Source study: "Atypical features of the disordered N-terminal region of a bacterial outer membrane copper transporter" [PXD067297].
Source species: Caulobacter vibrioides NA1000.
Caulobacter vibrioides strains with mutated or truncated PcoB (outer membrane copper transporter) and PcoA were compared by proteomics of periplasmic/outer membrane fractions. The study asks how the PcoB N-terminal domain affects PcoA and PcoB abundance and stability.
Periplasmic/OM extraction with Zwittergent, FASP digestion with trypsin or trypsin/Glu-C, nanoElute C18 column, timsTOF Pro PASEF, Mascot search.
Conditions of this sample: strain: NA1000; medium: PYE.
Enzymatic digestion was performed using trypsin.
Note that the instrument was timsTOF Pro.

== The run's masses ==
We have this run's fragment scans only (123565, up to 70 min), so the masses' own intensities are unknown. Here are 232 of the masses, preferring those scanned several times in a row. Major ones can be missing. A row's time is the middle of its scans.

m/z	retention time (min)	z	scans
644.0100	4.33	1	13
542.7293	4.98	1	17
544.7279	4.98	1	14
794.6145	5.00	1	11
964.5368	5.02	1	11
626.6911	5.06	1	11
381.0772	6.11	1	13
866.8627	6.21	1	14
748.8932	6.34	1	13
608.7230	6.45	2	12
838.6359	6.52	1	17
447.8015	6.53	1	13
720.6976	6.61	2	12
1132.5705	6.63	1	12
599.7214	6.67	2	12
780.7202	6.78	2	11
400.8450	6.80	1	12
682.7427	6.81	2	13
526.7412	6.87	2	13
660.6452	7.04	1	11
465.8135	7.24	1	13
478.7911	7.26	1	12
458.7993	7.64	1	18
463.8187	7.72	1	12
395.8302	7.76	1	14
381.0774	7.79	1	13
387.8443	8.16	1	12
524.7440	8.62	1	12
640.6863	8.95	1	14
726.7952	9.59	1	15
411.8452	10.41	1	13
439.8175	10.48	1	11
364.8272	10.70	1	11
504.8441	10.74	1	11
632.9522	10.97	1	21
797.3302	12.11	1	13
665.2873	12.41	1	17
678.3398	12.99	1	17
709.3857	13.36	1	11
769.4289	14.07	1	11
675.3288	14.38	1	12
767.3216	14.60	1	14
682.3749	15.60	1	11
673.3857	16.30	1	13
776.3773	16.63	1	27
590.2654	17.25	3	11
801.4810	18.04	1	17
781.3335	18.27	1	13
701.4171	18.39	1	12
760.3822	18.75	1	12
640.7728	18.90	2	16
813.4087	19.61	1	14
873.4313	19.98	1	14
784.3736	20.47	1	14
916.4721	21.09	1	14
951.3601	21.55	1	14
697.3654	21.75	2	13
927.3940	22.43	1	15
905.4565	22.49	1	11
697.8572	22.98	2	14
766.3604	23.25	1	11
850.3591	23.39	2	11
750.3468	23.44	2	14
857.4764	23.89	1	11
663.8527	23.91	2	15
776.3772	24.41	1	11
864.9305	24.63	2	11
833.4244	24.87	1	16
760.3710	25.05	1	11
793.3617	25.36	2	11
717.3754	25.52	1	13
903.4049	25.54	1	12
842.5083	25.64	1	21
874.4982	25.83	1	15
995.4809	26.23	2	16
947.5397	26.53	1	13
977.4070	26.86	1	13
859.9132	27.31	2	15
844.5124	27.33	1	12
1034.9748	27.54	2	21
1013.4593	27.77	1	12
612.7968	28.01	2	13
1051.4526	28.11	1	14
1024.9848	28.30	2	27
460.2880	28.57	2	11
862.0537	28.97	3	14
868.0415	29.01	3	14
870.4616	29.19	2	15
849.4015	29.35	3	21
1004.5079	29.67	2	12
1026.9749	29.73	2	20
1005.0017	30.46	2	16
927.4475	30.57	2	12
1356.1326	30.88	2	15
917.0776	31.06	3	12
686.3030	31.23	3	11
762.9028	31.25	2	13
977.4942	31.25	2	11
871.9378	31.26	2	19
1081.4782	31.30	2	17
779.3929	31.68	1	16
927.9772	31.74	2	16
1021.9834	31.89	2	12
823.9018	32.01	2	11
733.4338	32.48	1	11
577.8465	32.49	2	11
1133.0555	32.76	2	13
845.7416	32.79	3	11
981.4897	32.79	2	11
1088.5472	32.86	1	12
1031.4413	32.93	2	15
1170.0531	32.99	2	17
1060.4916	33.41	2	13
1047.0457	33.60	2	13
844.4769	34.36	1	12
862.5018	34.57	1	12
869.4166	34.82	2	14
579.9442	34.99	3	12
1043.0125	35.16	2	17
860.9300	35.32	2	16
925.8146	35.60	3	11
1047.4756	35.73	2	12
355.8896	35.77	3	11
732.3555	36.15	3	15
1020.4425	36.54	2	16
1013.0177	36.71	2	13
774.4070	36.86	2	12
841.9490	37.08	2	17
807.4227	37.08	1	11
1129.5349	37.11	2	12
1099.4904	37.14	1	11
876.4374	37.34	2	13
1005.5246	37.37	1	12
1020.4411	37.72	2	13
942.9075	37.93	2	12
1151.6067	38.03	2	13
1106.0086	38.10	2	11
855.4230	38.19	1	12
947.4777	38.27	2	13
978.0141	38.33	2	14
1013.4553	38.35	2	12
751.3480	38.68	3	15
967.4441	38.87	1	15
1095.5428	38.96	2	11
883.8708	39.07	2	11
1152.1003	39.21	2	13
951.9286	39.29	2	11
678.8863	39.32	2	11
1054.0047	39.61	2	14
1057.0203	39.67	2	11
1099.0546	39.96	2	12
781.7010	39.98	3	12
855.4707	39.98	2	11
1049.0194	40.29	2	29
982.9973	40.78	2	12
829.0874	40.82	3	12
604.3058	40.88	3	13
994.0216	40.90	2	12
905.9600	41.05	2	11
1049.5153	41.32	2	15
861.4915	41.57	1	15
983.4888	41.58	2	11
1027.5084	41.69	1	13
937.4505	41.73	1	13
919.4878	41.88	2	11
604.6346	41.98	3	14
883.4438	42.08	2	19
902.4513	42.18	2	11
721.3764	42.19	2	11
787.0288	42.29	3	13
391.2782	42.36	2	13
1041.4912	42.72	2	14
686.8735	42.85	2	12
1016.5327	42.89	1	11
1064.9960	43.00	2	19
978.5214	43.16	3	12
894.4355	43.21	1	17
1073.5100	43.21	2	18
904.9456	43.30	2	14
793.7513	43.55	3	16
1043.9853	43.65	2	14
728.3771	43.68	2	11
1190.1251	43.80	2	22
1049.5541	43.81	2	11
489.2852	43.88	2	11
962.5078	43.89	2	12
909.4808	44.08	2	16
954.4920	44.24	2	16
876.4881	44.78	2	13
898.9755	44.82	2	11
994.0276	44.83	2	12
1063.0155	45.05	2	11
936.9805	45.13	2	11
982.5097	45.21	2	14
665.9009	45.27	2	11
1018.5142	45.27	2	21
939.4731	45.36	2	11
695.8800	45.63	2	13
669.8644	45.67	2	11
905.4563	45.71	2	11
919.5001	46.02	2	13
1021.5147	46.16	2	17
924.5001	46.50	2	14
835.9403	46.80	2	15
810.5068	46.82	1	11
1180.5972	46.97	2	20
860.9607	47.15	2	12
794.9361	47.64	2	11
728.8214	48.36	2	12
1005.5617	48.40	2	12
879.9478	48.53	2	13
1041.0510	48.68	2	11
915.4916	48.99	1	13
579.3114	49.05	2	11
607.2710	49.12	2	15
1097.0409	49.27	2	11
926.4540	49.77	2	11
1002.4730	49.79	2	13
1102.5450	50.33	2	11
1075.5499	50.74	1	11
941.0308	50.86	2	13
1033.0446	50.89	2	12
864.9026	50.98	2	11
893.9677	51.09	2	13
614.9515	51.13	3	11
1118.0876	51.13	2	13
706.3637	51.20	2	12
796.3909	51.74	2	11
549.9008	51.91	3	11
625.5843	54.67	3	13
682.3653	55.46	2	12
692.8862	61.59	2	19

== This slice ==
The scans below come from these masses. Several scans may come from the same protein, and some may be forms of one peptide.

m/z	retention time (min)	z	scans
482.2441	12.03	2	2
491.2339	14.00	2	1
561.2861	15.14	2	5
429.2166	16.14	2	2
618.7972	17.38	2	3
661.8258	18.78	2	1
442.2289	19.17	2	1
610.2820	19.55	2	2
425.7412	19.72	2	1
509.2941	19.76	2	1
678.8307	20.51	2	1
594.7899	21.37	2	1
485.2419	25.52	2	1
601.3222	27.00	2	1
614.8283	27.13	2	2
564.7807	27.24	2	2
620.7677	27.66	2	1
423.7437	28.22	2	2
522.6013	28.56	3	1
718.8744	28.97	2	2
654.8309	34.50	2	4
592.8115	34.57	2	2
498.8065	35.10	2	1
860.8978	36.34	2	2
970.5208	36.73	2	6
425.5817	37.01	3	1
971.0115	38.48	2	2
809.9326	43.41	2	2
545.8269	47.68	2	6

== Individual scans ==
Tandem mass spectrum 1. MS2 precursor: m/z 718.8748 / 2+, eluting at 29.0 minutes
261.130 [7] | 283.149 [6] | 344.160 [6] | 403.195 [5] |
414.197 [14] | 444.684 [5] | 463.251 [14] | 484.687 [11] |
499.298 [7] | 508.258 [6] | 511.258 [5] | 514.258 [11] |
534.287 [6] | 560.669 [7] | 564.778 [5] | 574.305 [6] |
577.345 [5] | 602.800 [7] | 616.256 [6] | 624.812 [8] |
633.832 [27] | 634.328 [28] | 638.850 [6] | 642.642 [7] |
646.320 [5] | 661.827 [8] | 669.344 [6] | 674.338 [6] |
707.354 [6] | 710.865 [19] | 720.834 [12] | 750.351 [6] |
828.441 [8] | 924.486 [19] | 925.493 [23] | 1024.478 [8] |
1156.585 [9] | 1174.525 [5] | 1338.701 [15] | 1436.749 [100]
Fragment annotation:
- y7, 924.486
- y10^2, 633.832
- y11^2, 669.344
- y4-H2O, 499.298
- y8-H2O^2, 511.258
- y10-H2O^2, 624.812
- p, 1436.749
- y10^2 13C, 634.328
Leading candidate: VALNDPYFVDRK
Posterior probability: 90%
Protein: Citrate synthase (CCNA_01983, A0A0H3C985)

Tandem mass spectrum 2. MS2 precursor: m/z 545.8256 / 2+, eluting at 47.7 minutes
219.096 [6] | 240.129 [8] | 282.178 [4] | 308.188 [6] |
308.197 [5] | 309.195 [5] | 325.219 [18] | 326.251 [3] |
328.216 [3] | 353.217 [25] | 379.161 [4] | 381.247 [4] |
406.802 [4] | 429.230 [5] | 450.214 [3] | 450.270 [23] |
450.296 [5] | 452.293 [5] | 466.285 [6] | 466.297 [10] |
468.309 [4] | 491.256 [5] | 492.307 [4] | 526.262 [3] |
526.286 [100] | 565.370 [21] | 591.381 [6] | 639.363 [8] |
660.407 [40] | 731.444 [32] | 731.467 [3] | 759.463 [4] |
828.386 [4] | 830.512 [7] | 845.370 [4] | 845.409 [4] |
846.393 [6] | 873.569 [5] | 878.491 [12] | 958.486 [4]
Fragment annotation:
- y2, 219.096
- y4, 429.230
- y5, 526.286
- y6, 639.363
- y9, 878.491
- b4, 381.247
- b5, 452.293
- b6, 565.370
- b8, 759.463
- ALP internal, 282.178
- LPP internal, 308.197
- PAAL internal, 353.217
- PAALP internal, 450.270
Leading candidate: IVPAALPPLAE
Posterior probability: 99%
Protein: Parvulin-like PPIase (CCNA_01971, A0A0H3C975)

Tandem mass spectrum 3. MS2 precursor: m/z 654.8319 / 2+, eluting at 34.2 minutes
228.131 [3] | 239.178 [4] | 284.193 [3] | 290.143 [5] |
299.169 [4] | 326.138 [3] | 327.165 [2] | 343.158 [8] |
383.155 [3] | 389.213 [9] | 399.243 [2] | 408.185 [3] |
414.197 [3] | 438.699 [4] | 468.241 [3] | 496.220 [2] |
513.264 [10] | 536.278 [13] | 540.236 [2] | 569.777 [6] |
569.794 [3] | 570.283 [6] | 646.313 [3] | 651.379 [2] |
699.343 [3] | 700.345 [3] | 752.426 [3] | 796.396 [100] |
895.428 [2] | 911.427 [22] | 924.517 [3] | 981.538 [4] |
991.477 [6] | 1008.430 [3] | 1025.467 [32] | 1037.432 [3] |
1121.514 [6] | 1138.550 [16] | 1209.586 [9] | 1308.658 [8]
Fragment annotation:
- y2, 290.143
- y3, 389.213
- y4, 536.278
- y5, 699.343
- y6, 796.396
- y7, 911.427
- y8, 1025.467
- y9, 1138.550
- y9^2, 569.777
- y10, 1209.586
- b3, 284.193
- b5, 513.264
- y8-NH3, 1008.430
- y9-NH3, 1121.514
- p-NH3^2, 646.313
- p, 1308.658
- LN internal, 228.131
- ALN internal, 299.169
- LND internal, 343.158
- ALND internal, 414.197
- y9^2 13C, 570.283
Leading candidate: VALNDPYFVDR
Posterior probability: 99%
Protein: Citrate synthase (CCNA_01983, A0A0H3C985)

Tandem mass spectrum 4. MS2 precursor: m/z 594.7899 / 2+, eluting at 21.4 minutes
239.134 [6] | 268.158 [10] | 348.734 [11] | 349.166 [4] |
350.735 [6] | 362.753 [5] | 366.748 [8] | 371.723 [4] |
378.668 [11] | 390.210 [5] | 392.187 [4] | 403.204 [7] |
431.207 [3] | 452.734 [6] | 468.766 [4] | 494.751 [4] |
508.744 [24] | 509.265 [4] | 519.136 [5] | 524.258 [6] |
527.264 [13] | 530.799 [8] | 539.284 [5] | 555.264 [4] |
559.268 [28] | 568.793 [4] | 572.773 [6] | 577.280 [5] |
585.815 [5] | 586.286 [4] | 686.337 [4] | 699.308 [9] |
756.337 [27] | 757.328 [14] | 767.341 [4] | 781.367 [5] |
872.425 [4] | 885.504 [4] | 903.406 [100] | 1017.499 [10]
Fragment annotation:
- y4, 390.210
- y5, 527.264
- y7, 699.308
- y8, 756.337
- y8^2, 378.668
- y9, 903.406
- y10^2, 508.744
- y11^2, 559.268
- b3-H2O, 268.158
- b8-H2O, 781.367
Leading candidate: ATLFGGDHSAGR
Posterior probability: 99%
Protein: Acetyltransferase (CCNA_01147, A0A0H3C785)

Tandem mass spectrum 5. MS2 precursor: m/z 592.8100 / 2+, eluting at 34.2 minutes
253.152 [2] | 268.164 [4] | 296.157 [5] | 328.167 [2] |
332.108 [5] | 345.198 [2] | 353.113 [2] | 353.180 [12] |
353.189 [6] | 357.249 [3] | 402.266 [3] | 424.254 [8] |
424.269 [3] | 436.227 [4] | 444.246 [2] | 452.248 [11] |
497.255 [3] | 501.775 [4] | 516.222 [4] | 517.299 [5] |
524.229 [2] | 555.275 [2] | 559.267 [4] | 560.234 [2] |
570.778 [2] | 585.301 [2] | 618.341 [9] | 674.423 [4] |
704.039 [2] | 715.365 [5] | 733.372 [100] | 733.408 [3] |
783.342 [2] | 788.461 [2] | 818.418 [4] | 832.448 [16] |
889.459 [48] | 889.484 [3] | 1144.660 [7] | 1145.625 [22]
Fragment annotation:
- y4, 402.266
- y5, 517.299
- y6, 618.341
- y7, 733.372
- y8, 832.448
- y9, 889.459
- y10^2, 501.775
- b3, 296.157
- b4, 353.180
- b5, 452.248
- b8, 783.342
- y7-H2O, 715.365
- y9-H2O^2, 436.227
- a3, 268.164
- a5, 424.254
- DTD internal, 332.108
Leading candidate: (pyro)-QAIGVDTDALAK
Posterior probability: 99%
Protein: Parvulin-like PPIase (CCNA_01971, A0A0H3C975)

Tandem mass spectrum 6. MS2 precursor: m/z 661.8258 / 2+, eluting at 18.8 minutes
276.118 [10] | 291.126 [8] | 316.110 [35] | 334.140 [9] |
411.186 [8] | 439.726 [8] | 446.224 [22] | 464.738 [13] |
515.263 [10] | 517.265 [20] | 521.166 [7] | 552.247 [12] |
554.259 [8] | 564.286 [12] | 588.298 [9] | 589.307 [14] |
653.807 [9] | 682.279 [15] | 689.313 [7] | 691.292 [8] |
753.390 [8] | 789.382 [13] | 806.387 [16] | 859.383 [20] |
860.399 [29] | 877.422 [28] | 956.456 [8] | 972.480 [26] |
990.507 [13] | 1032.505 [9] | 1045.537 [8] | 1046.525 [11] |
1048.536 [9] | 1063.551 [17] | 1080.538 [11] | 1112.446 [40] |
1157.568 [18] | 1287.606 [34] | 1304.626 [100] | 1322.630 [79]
Fragment annotation:
- y2, 276.118
- y4, 446.224
- y5, 517.265
- y7, 753.390
- y10, 1080.538
- b7, 806.387
- b8, 877.422
- b9, 990.507
- b11^2, 588.298
- y3-NH3, 316.110
- b5-H2O, 552.247
- b6-H2O, 689.313
- b8-NH3, 860.399
- b10-H2O^2, 515.263
- b11-H2O, 1157.568
Leading candidate: QNAQQHVALGQE
Posterior probability: 99%
Protein: Parvulin-like PPIase (CCNA_01971, A0A0H3C975)

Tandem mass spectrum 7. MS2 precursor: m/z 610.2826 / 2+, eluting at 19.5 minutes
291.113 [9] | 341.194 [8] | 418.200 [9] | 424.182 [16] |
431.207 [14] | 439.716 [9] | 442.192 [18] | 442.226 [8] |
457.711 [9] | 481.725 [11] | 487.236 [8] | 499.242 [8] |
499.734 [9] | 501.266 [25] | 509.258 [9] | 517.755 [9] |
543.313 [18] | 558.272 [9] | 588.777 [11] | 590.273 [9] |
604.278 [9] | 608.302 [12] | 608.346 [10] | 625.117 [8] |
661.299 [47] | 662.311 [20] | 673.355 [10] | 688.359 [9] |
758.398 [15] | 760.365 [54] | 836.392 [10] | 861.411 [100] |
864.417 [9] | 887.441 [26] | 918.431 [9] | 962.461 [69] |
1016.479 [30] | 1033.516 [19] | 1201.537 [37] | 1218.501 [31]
Fragment annotation:
- y5, 501.266
- y6, 661.299
- y7, 760.365
- y8, 861.411
- y8^2, 431.207
- y9, 962.461
- y9^2, 481.725
- y10-NH3, 1016.479
- b5-H2O, 442.192
Leading candidate: DAATTVC(cam)TVN(-nh3)GK
Posterior probability: 70%
Other contenders: something else (confidence 30%)
Protein: UrcA family protein (CCNA_03896, A0A0H3IA78), if the peptide is right

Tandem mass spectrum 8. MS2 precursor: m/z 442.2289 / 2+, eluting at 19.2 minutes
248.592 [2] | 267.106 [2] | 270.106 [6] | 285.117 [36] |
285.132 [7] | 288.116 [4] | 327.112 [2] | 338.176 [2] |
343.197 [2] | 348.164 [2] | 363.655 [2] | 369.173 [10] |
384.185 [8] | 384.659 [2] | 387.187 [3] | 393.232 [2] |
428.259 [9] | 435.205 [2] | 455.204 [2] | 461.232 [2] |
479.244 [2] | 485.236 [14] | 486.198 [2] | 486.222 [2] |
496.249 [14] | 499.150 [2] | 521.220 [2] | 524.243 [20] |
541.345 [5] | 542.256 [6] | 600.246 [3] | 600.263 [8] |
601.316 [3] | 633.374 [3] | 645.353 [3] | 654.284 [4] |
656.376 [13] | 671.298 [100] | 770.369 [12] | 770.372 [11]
Fragment annotation:
- y2, 285.117
- y3, 384.185
- y4, 485.236
- y5, 600.263
- y6, 671.298
- y7, 770.369
- y2-H2O, 267.106
- ADT-H2O internal, 270.106
- ADT internal, 288.116
- VADT internal, 387.187
Leading candidate: LVADTVHE
Posterior probability: 99%
Protein: Parvulin-like PPIase (CCNA_01971, A0A0H3C975)

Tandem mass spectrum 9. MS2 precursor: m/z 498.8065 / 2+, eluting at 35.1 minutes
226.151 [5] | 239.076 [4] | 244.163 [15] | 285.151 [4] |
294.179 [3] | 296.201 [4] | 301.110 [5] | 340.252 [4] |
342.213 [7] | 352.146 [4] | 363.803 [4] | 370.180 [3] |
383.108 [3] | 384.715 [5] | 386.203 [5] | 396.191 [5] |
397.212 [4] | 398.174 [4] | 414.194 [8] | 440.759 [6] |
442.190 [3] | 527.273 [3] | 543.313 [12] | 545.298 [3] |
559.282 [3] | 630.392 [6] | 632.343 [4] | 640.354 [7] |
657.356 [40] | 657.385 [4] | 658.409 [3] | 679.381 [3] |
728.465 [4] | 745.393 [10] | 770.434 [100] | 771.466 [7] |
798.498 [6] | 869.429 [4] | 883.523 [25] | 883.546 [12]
Fragment annotation:
- y2, 244.163
- y5, 543.313
- y6, 657.356
- y7, 770.434
- y8, 883.523
- b6, 640.354
- NGE internal, 301.110
- LNGE internal, 414.194
Leading candidate: LLLNGELPK
Posterior probability: 99%
Protein: Citrate synthase (CCNA_01983, A0A0H3C985)

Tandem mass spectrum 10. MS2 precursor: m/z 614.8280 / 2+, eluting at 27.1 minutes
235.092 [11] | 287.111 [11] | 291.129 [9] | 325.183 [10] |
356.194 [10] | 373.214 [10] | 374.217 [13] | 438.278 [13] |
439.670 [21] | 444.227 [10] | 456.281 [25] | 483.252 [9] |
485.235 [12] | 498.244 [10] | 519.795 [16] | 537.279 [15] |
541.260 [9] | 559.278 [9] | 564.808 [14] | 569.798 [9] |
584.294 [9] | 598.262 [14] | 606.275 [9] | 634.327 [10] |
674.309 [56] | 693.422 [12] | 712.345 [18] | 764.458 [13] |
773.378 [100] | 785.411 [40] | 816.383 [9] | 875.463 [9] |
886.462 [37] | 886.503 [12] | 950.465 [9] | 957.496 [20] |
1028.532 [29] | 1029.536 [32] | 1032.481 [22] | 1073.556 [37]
Fragment annotation:
- y3, 373.214
- y5, 559.278
- y6, 674.309
- y7, 773.378
- y8, 886.462
- y9, 957.496
- y10, 1028.532
- b5, 456.281
- y3-NH3, 356.194
- b4-H2O, 325.183
- y10 13C, 1029.536
Leading candidate: TVAAIVDADPTR
Posterior probability: 99%
Protein: UDP-perosamine 4-acetyl transferase PerB (perB, A0A0H3C781)

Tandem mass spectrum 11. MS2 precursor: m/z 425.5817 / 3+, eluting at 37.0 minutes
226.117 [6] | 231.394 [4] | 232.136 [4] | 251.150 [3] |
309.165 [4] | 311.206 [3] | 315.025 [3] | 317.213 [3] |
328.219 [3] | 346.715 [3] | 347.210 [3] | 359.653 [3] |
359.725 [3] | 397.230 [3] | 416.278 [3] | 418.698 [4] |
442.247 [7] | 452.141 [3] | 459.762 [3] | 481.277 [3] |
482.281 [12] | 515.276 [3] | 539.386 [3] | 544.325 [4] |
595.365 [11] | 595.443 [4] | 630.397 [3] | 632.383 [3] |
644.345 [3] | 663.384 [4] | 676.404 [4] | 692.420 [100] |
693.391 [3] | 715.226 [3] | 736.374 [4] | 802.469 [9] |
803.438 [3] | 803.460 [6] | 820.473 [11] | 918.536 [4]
Fragment annotation:
- y2, 232.136
- y4, 482.281
- y5, 595.365
- y6, 692.420
- y6^2, 346.715
- y7, 820.473
- y7-NH3, 803.460
- PQ internal, 226.117
- IH internal, 251.150
Leading candidate: MLLPQPLIHGR
Posterior probability: 99%
Protein: Sugar fermentation stimulation protein homolog (sfsA, B8H0Z4)

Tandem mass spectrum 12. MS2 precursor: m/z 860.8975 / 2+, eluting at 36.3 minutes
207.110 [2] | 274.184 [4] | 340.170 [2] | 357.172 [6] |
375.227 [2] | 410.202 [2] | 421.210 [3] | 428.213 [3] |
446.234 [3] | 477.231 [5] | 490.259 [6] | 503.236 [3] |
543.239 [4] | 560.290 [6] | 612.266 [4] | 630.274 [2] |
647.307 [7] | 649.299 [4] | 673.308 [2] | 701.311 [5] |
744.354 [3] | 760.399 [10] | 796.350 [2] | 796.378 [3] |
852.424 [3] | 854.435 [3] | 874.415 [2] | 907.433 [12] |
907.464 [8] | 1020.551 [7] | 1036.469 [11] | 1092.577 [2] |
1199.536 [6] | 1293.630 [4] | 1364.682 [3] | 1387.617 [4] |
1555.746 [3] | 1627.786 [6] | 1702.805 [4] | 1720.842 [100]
Fragment annotation:
- y2, 274.184
- y4, 490.259
- y8, 907.433
- y9, 1036.469
- y10, 1199.536
- y12, 1387.617
- b4, 421.210
- b7-H2O, 796.350
- a2, 207.110
Leading candidate: FSVSTYQ(deam)SC(cam)VADTVR
Posterior probability: 99%
Protein: UrcA family protein (CCNA_03896, A0A0H3IA78)

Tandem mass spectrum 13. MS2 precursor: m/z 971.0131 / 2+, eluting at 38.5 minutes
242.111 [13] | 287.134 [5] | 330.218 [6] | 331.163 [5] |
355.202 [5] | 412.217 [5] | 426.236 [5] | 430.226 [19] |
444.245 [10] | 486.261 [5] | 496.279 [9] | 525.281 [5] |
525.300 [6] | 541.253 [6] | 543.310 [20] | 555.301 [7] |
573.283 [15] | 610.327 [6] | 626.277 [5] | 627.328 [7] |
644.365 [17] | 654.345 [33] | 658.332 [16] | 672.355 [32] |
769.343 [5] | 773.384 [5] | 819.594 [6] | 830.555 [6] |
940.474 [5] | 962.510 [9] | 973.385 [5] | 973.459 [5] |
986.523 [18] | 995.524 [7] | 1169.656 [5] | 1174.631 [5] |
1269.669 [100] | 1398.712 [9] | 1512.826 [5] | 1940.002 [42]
Fragment annotation:
- y6, 658.332
- y9, 986.523
- y12, 1269.669
- y13, 1398.712
- b5, 430.226
- b6, 543.310
- b7, 672.355
- b12, 1169.656
- b5-H2O, 412.217
- b6-H2O, 525.300
- b7-H2O, 654.345
- a7, 644.365
- p-NH3^2, 962.510
- SATA internal, 331.163
- TINP internal, 426.236
Leading candidate: VSATALEPSVTINPADVQ(deam)K
Posterior probability: 70%
Other contenders: something else (confidence 30%)
Protein: Parvulin-like PPIase (CCNA_01971, A0A0H3C975), if the peptide is right

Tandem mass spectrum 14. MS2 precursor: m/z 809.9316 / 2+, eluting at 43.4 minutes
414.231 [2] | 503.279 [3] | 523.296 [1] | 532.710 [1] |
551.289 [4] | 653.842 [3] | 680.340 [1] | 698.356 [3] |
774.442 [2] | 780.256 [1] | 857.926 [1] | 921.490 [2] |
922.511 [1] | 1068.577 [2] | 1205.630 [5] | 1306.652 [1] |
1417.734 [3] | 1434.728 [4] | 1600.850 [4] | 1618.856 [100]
Fragment annotation:
- y5, 503.279
- y8, 774.442
- y9, 921.490
- y10, 1068.577
- y11, 1205.630
- y12, 1306.652
- y12^2, 653.842
- y13, 1434.728
- b4, 414.231
- b5, 551.289
- b6, 698.356
- b13^2, 680.340
- y13-NH3, 1417.734
- a5, 523.296
- p, 1618.856
Leading candidate: IAQTHFFSAIADGLK
Posterior probability: 99%
Protein: Parvulin-like PPIase (CCNA_01971, A0A0H3C975)

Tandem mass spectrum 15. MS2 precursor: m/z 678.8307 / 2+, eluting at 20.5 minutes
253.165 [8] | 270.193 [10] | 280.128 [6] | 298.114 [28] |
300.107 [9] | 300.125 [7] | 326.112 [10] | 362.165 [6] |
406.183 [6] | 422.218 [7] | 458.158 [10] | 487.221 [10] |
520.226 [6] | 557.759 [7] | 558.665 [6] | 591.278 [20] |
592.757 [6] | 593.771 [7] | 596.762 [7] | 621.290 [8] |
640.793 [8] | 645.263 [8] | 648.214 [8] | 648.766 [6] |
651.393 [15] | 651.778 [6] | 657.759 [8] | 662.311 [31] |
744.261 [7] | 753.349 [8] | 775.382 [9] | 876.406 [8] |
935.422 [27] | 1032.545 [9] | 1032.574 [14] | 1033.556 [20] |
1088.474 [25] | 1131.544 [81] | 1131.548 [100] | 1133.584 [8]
Fragment annotation:
- y6, 591.278
- y7, 662.311
- y8, 775.382
- y9, 935.422
- y11, 1131.548
- y11-NH3^2, 557.759
- y12-H2O^2, 621.290
Leading candidate: PQPVC(cam)IAGQDSGK
Posterior probability: 90%
Protein: Vegetatible incompatibility protein HET-E-1 (CCNA_00326, A0A0H3C517)

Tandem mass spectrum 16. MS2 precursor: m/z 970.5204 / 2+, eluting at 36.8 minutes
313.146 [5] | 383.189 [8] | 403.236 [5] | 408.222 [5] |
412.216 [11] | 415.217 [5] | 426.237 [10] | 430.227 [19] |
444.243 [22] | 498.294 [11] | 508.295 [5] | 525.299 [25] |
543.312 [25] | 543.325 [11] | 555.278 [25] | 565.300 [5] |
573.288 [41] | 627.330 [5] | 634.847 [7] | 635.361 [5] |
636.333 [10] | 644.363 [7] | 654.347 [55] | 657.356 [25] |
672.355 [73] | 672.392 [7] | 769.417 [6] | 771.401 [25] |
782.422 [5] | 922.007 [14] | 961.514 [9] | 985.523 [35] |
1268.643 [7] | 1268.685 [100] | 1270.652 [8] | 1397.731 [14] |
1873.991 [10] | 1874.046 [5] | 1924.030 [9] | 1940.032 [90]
Fragment annotation:
- y6, 657.356
- y7, 771.401
- y9, 985.523
- y12, 1268.685
- y12^2, 634.847
- y13, 1397.731
- b5, 430.227
- b6, 543.312
- b7, 672.355
- b8, 769.417
- y15-H2O^2, 782.422
- b5-H2O, 412.216
- b6-H2O, 525.299
- b7-H2O, 654.347
- a7, 644.363
- p-H2O^2, 961.514
- p, 1940.032
- PADV internal, 383.189
- TALE internal, 415.217
- TINP internal, 426.237
- PSVTI internal, 498.294
Leading candidate: VSATALEPSVTINPADVQK
Posterior probability: 90%
Protein: Parvulin-like PPIase (CCNA_01971, A0A0H3C975)

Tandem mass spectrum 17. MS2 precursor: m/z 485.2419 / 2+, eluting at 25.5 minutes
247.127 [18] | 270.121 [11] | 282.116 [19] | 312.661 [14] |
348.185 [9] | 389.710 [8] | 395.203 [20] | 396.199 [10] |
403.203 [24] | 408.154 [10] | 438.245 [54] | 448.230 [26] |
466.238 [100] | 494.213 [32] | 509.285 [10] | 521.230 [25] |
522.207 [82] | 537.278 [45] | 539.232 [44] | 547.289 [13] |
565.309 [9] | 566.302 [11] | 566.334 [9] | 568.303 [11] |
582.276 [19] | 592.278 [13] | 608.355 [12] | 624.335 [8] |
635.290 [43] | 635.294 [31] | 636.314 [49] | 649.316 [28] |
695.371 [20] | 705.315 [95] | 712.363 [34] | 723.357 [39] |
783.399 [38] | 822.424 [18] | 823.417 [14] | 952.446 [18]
Fragment annotation:
- y2, 247.127
- y5, 568.303
- y7, 712.363
- y8, 783.399
- b5, 539.232
- b5^2, 270.121
- b7, 723.357
- b8, 822.424
- b5-H2O, 521.230
- GSHI internal, 395.203
Leading candidate: WAGSHIAVE
Posterior probability: 99%
Protein: Vegetatible incompatibility protein HET-E-1 (CCNA_00326, A0A0H3C517)

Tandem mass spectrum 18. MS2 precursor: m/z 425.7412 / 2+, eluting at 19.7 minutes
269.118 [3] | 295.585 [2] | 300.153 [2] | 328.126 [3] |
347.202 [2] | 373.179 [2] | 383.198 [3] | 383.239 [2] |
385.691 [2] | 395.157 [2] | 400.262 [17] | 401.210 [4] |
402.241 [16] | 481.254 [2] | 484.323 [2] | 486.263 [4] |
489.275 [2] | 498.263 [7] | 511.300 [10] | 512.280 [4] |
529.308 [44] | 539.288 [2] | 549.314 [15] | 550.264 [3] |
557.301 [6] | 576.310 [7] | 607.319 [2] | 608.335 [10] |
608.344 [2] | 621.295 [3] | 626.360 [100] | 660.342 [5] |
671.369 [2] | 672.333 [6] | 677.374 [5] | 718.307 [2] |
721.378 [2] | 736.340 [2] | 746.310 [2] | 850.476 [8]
Fragment annotation:
- y3, 400.262
- y4, 529.308
- y5, 626.360
- b5, 607.319
- y3-NH3, 383.239
- y4-H2O, 511.300
- y4-NH3, 512.280
- y5-H2O, 608.344
- p, 850.476
Leading candidate: (pyro)-QIPERPK
Posterior probability: 90%
Protein: Methionine synthase (CCNA_02222, A0A0H3CBH9)

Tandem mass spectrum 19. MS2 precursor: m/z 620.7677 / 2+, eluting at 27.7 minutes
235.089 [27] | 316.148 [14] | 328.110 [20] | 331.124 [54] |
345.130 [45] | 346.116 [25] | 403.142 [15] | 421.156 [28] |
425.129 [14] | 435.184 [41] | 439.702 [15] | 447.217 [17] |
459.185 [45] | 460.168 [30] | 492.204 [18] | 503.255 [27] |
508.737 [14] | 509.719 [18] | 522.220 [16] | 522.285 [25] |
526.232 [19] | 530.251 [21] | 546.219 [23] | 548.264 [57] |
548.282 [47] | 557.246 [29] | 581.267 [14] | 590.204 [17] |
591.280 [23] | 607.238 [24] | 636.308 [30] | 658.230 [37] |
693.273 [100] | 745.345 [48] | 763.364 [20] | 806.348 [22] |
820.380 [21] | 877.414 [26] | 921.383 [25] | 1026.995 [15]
Fragment annotation:
- y2, 235.089
- y4, 421.156
- y7, 693.273
- y8, 806.348
- y9, 921.383
- b4, 435.184
- b5, 548.264
- b7, 763.364
- b8, 820.380
- b9, 877.414
- y4-H2O, 403.142
- y5-H2O, 460.168
- b5-H2O, 530.251
- b7-H2O, 745.345
- DLS internal, 316.148
- GGES internal, 331.124
Leading candidate: TAFDLSQGGESE
Posterior probability: 99%
Protein: Parvulin-like PPIase (CCNA_01971, A0A0H3C975)

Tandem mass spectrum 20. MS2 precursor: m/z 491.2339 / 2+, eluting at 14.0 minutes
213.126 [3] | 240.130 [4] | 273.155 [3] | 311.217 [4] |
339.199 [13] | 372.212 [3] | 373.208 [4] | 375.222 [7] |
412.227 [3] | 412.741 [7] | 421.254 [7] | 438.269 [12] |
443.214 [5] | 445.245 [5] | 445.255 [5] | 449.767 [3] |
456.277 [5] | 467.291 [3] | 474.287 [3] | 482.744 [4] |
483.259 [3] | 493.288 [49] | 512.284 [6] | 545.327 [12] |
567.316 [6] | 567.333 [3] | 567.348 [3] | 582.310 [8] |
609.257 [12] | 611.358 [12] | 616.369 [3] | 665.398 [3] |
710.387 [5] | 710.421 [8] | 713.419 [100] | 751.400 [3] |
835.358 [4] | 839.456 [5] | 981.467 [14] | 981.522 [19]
Fragment annotation: nothing assigned
Leading candidate: no reliable match

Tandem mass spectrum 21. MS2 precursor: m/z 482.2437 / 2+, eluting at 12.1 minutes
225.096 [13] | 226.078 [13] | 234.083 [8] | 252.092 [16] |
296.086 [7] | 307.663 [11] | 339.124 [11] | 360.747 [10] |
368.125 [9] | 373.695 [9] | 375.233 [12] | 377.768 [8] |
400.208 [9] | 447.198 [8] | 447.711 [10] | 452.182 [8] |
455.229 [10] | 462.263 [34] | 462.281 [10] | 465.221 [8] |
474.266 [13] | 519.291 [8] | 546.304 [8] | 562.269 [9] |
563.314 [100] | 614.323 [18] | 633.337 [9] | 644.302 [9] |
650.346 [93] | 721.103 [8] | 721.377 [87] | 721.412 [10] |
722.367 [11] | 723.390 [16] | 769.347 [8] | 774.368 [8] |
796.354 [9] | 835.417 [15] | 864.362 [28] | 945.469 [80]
Fragment annotation:
- y3, 375.233
- y4, 462.263
- y5, 563.314
- y6, 650.346
- y7, 721.377
- y8, 835.417
- b2-H2O, 225.096
- b2-NH3, 226.078
Leading candidate: QNASTSTVR
Posterior probability: 99%
Protein: Citrate synthase (CCNA_01983, A0A0H3C985)

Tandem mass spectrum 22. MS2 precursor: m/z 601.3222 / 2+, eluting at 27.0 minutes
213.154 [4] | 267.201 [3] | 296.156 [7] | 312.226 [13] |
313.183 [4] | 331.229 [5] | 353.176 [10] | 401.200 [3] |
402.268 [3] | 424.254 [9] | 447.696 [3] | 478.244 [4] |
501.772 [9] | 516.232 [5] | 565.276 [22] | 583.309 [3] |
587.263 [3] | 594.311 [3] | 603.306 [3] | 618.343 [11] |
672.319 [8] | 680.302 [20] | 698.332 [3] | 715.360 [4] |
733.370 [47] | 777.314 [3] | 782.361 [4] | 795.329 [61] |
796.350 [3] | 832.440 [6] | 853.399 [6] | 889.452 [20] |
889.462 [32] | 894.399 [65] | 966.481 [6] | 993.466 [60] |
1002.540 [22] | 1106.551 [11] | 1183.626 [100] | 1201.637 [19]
Relative to scan 5, this peptide measures about 17.02 Da heavier. The peaks in common include that scan's y4, y6, y7, y8, y9 and y10^2. Shifted by that mass: that scan's b3 to 313.183.
Fragment annotation:
- y3, 331.229
- y4, 402.268
- y6, 618.343
- y7, 733.370
- y8, 832.440
- y9, 889.462
- y10, 1002.540
- y10^2, 501.772
- b3, 313.183
- y7-H2O, 715.360
- b3-NH3, 296.156
- b4-NH3, 353.176
- b8-H2O, 782.361
- b9-H2O, 853.399
- b10-H2O, 966.481
- p, 1201.637
- TDAL internal, 401.200
Leading candidate: QAIGVDTDALAK
Posterior probability: 99%
Protein: Parvulin-like PPIase (CCNA_01971, A0A0H3C975)

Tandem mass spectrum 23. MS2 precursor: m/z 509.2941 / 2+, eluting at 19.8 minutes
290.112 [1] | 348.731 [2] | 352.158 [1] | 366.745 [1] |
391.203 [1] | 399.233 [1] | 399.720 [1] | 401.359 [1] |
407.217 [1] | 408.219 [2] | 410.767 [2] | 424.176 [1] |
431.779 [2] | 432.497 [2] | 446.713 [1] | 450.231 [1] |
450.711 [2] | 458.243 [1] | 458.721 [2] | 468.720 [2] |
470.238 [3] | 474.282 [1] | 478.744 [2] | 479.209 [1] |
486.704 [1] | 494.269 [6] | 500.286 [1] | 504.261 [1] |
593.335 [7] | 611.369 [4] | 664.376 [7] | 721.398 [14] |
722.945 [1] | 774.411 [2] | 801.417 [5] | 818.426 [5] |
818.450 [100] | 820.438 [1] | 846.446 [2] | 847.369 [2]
Fragment annotation:
- y4, 494.269
- y5, 593.335
- y6, 664.376
- y7, 721.398
- y8, 818.450
- y8-NH3, 801.417
- b5-NH3, 408.219
- p-H2O^2, 500.286
Leading candidate: AKPGAVFTAR
Posterior probability: 99%
Protein: Parvulin-like PPIase (CCNA_01971, A0A0H3C975)

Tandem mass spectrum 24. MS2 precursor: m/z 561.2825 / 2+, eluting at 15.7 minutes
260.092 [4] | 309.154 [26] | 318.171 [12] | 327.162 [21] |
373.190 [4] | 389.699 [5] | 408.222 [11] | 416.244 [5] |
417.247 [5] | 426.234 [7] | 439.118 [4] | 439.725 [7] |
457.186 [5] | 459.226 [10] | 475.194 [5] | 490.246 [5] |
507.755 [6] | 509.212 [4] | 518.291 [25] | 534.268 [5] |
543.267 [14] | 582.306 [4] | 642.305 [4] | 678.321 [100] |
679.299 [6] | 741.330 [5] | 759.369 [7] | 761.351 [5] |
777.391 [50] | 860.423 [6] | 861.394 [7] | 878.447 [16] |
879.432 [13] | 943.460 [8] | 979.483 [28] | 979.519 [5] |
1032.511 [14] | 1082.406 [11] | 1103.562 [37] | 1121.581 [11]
Fragment annotation:
- y3, 318.171
- y4, 417.247
- y5, 518.291
- y6, 678.321
- y7, 777.391
- y8, 878.447
- y8^2, 439.725
- y9, 979.483
- y9^2, 490.246
- y7-H2O, 759.369
- y8-H2O, 860.423
- y10-H2O, 1032.511
- b4-H2O, 327.162
- b5-H2O, 426.234
- C(cam)TVN internal, 475.194
Leading candidate: AATTVC(cam)TVNGK
Posterior probability: 99%
Protein: UrcA family protein (CCNA_03896, A0A0H3IA78)

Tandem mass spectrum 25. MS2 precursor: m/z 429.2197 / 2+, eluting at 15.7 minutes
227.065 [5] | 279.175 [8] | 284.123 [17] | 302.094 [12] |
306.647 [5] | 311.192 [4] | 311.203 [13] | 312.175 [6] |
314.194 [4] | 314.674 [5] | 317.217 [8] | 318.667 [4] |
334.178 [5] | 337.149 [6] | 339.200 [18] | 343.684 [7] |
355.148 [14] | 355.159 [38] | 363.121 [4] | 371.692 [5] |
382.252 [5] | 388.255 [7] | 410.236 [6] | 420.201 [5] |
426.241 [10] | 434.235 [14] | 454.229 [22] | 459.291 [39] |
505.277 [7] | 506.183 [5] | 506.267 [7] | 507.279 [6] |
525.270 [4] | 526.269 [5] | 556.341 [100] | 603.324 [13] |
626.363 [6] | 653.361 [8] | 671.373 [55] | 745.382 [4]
Fragment annotation:
- y3, 317.217
- y4, 388.255
- y5, 459.291
- y6, 556.341
- y7, 671.373
- b3, 302.094
- y7-H2O, 653.361
- DPA internal, 284.123
- PAAV internal, 339.200
- DPAA internal, 355.159
- PAAVA internal, 410.236
Leading candidate: GEDPAAVAK
Posterior probability: 99%
Protein: Parvulin-like PPIase (CCNA_01971, A0A0H3C975)

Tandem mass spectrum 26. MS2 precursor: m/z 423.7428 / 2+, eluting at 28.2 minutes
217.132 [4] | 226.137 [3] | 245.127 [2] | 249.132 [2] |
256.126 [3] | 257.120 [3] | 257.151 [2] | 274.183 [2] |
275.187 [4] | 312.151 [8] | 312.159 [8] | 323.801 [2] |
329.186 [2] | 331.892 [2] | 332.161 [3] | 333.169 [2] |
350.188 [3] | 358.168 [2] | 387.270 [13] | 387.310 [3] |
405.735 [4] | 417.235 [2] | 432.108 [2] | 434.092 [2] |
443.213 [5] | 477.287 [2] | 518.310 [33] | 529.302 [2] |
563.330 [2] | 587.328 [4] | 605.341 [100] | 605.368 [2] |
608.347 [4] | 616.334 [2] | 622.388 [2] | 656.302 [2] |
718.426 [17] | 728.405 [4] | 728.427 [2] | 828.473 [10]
Fragment annotation:
- y2, 274.183
- y3, 387.270
- y4, 518.310
- y5, 605.341
- y6, 718.426
- y5-H2O, 587.328
- b3-NH3, 312.151
- LSM internal, 332.161
Leading candidate: QLSMIVR
Posterior probability: 99%
Protein: UrcA family protein (CCNA_03896, A0A0H3IA78)

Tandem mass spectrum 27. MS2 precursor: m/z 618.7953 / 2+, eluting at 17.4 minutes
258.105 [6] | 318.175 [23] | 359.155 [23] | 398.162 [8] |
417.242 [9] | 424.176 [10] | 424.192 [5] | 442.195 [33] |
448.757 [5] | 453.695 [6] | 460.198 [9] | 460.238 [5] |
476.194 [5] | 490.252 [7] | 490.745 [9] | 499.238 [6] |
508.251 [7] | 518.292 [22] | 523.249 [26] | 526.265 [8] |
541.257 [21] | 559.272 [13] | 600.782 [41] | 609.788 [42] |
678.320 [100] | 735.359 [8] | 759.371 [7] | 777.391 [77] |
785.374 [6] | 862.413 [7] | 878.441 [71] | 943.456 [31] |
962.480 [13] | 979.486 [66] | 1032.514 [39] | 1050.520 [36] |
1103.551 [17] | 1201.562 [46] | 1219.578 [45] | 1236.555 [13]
Relative to scan 24, the neutral mass is about 115.03 Da heavier. Recurring here: scan 24's y3, y4, y5, y6, y7, y8, y9 and y9^2.
Fragment annotation:
- y3, 318.175
- y4, 417.242
- y5, 518.292
- y6, 678.320
- y7, 777.391
- y8, 878.441
- y9, 979.486
- y9^2, 490.252
- y10, 1050.520
- b3, 258.105
- b4, 359.155
- b5, 460.198
- b6, 559.272
- y7-H2O, 759.371
- y10-H2O, 1032.514
- y11-H2O, 1103.551
- b5-H2O, 442.195
- b6-H2O, 541.257
- p-H2O^2, 609.788
Leading candidate: DAATTVC(cam)TVNGK
Posterior probability: 99%
Protein: UrcA family protein (CCNA_03896, A0A0H3IA78)

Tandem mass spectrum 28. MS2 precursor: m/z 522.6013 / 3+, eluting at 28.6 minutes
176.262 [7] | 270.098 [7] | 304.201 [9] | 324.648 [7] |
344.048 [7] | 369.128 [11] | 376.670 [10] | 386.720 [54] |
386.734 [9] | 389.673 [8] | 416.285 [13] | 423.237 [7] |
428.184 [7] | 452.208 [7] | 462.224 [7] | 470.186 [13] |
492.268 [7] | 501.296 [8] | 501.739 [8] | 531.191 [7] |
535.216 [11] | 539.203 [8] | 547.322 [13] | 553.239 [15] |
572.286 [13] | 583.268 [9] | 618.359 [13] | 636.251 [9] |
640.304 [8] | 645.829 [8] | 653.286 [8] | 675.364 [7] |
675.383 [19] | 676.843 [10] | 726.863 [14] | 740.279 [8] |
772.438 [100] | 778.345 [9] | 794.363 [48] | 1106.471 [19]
Fragment annotation:
- y4, 416.285
- y5, 547.322
- y6, 618.359
- y7, 675.383
- y8, 772.438
- y8^2, 386.720
- y10^2, 492.268
- y11^2, 572.286
- y14^2, 726.863
- b4, 423.237
- b5, 583.268
- b7, 794.363
Leading candidate: ITAHC(cam)PNPGAMLGVK
Posterior probability: 99%
Protein: Sugar fermentation stimulation protein homolog (sfsA, B8H0Z4)

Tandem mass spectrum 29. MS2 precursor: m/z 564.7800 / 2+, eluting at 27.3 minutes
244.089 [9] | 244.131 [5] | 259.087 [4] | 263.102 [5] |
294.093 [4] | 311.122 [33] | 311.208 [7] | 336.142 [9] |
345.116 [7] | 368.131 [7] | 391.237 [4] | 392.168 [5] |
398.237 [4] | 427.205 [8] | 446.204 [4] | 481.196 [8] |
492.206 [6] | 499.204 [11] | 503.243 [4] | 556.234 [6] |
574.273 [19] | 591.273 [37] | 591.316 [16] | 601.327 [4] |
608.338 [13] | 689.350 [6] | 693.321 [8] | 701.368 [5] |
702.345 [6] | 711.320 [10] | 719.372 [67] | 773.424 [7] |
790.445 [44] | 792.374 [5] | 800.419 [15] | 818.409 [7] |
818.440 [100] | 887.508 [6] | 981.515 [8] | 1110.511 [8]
Fragment annotation:
- y2, 311.122
- b5, 591.316
- b6, 719.372
- b7, 818.440
- b8, 981.515
- b3-H2O, 311.208
- b6-H2O, 701.368
- b6-NH3, 702.345
- b7-H2O, 800.419
- a7, 790.445
- FD internal, 263.102
- TFDQ internal, 492.206
Leading candidate: KVTFDQVYE
Posterior probability: 98%
Protein: Methionine synthase (CCNA_02222, A0A0H3CBH9)

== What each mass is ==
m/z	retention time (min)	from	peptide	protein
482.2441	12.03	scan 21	QNASTSTVR	Citrate synthase (A0A0H3C985)
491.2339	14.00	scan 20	unknown	-
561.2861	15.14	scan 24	AATTVC(cam)TVNGK	UrcA family protein (A0A0H3IA78)
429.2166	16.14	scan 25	GEDPAAVAK	Parvulin-like PPIase (A0A0H3C975)
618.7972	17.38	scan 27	DAATTVC(cam)TVNGK	UrcA family protein (A0A0H3IA78)
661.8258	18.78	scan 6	QNAQQHVALGQE	Parvulin-like PPIase (A0A0H3C975)
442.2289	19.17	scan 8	LVADTVHE	Parvulin-like PPIase (A0A0H3C975)
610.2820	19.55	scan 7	DAATTVC(cam)TVN(-nh3)GK (uncertain)	UrcA family protein (A0A0H3IA78), if the peptide is right
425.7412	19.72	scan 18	(pyro)-QIPERPK	Methionine synthase (A0A0H3CBH9)
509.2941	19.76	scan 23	AKPGAVFTAR	Parvulin-like PPIase (A0A0H3C975)
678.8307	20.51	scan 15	PQPVC(cam)IAGQDSGK	Vegetatible incompatibility protein HET-E-1 (A0A0H3C517)
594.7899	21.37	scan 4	ATLFGGDHSAGR	Acetyltransferase (A0A0H3C785)
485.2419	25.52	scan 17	WAGSHIAVE	Vegetatible incompatibility protein HET-E-1 (A0A0H3C517)
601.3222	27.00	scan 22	QAIGVDTDALAK	Parvulin-like PPIase (A0A0H3C975)
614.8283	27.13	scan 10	TVAAIVDADPTR	perB
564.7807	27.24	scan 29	KVTFDQVYE	Methionine synthase (A0A0H3CBH9)
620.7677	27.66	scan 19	TAFDLSQGGESE	Parvulin-like PPIase (A0A0H3C975)
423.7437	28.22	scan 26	QLSMIVR	UrcA family protein (A0A0H3IA78)
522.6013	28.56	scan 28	ITAHC(cam)PNPGAMLGVK	sfsA
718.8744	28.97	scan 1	VALNDPYFVDRK	Citrate synthase (A0A0H3C985)
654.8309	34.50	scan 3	VALNDPYFVDR	Citrate synthase (A0A0H3C985)
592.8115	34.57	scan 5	(pyro)-QAIGVDTDALAK	Parvulin-like PPIase (A0A0H3C975)
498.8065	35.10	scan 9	LLLNGELPK	Citrate synthase (A0A0H3C985)
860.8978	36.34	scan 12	FSVSTYQ(deam)SC(cam)VADTVR	UrcA family protein (A0A0H3IA78)
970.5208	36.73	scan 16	VSATALEPSVTINPADVQK	Parvulin-like PPIase (A0A0H3C975)
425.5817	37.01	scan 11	MLLPQPLIHGR	sfsA
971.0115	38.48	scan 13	VSATALEPSVTINPADVQ(deam)K (uncertain)	Parvulin-like PPIase (A0A0H3C975), if the peptide is right
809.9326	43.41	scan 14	IAQTHFFSAIADGLK	Parvulin-like PPIase (A0A0H3C975)
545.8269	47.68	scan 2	IVPAALPPLAE	Parvulin-like PPIase (A0A0H3C975)

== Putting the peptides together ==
- Scans 1, 3, 9 and 21: 4 peptides of Citrate synthase (CCNA_01983, A0A0H3C985). These scans cover residues 88-96, 231-239 and 344-355 of its 426 residues.
- Scans 2, 5, 6, 8, 14, 16, 19, 22, 23 and 25: 9 peptides of Parvulin-like PPIase (CCNA_01971, A0A0H3C975). These scans cover residues 113-120, 166-180, 244-262, 300-308, 444-455, 472-482, 538-549, 557-566 and 632-643 of its 654 residues. Scan 13 may belong here too.
- Scans 11 and 28: 2 peptides of Sugar fermentation stimulation protein homolog (sfsA, B8H0Z4). These scans cover residues 1-11 and 31-45 of its 239 residues.
- Scans 12, 24, 26 and 27: 4 peptides of UrcA family protein (CCNA_03896, A0A0H3IA78). These scans cover residues 47-58, 75-81 and 127-141 of its 155 residues. Scan 7 may belong here too.
- Scans 15 and 17: 2 peptides of Vegetatible incompatibility protein HET-E-1 (CCNA_00326, A0A0H3C517). These scans cover residues 172-180 and 272-284 of its 343 residues.
- Scans 18 and 29: 2 peptides of Methionine synthase (CCNA_02222, A0A0H3CBH9). These scans cover residues 160-168 and 339-345 of its 358 residues.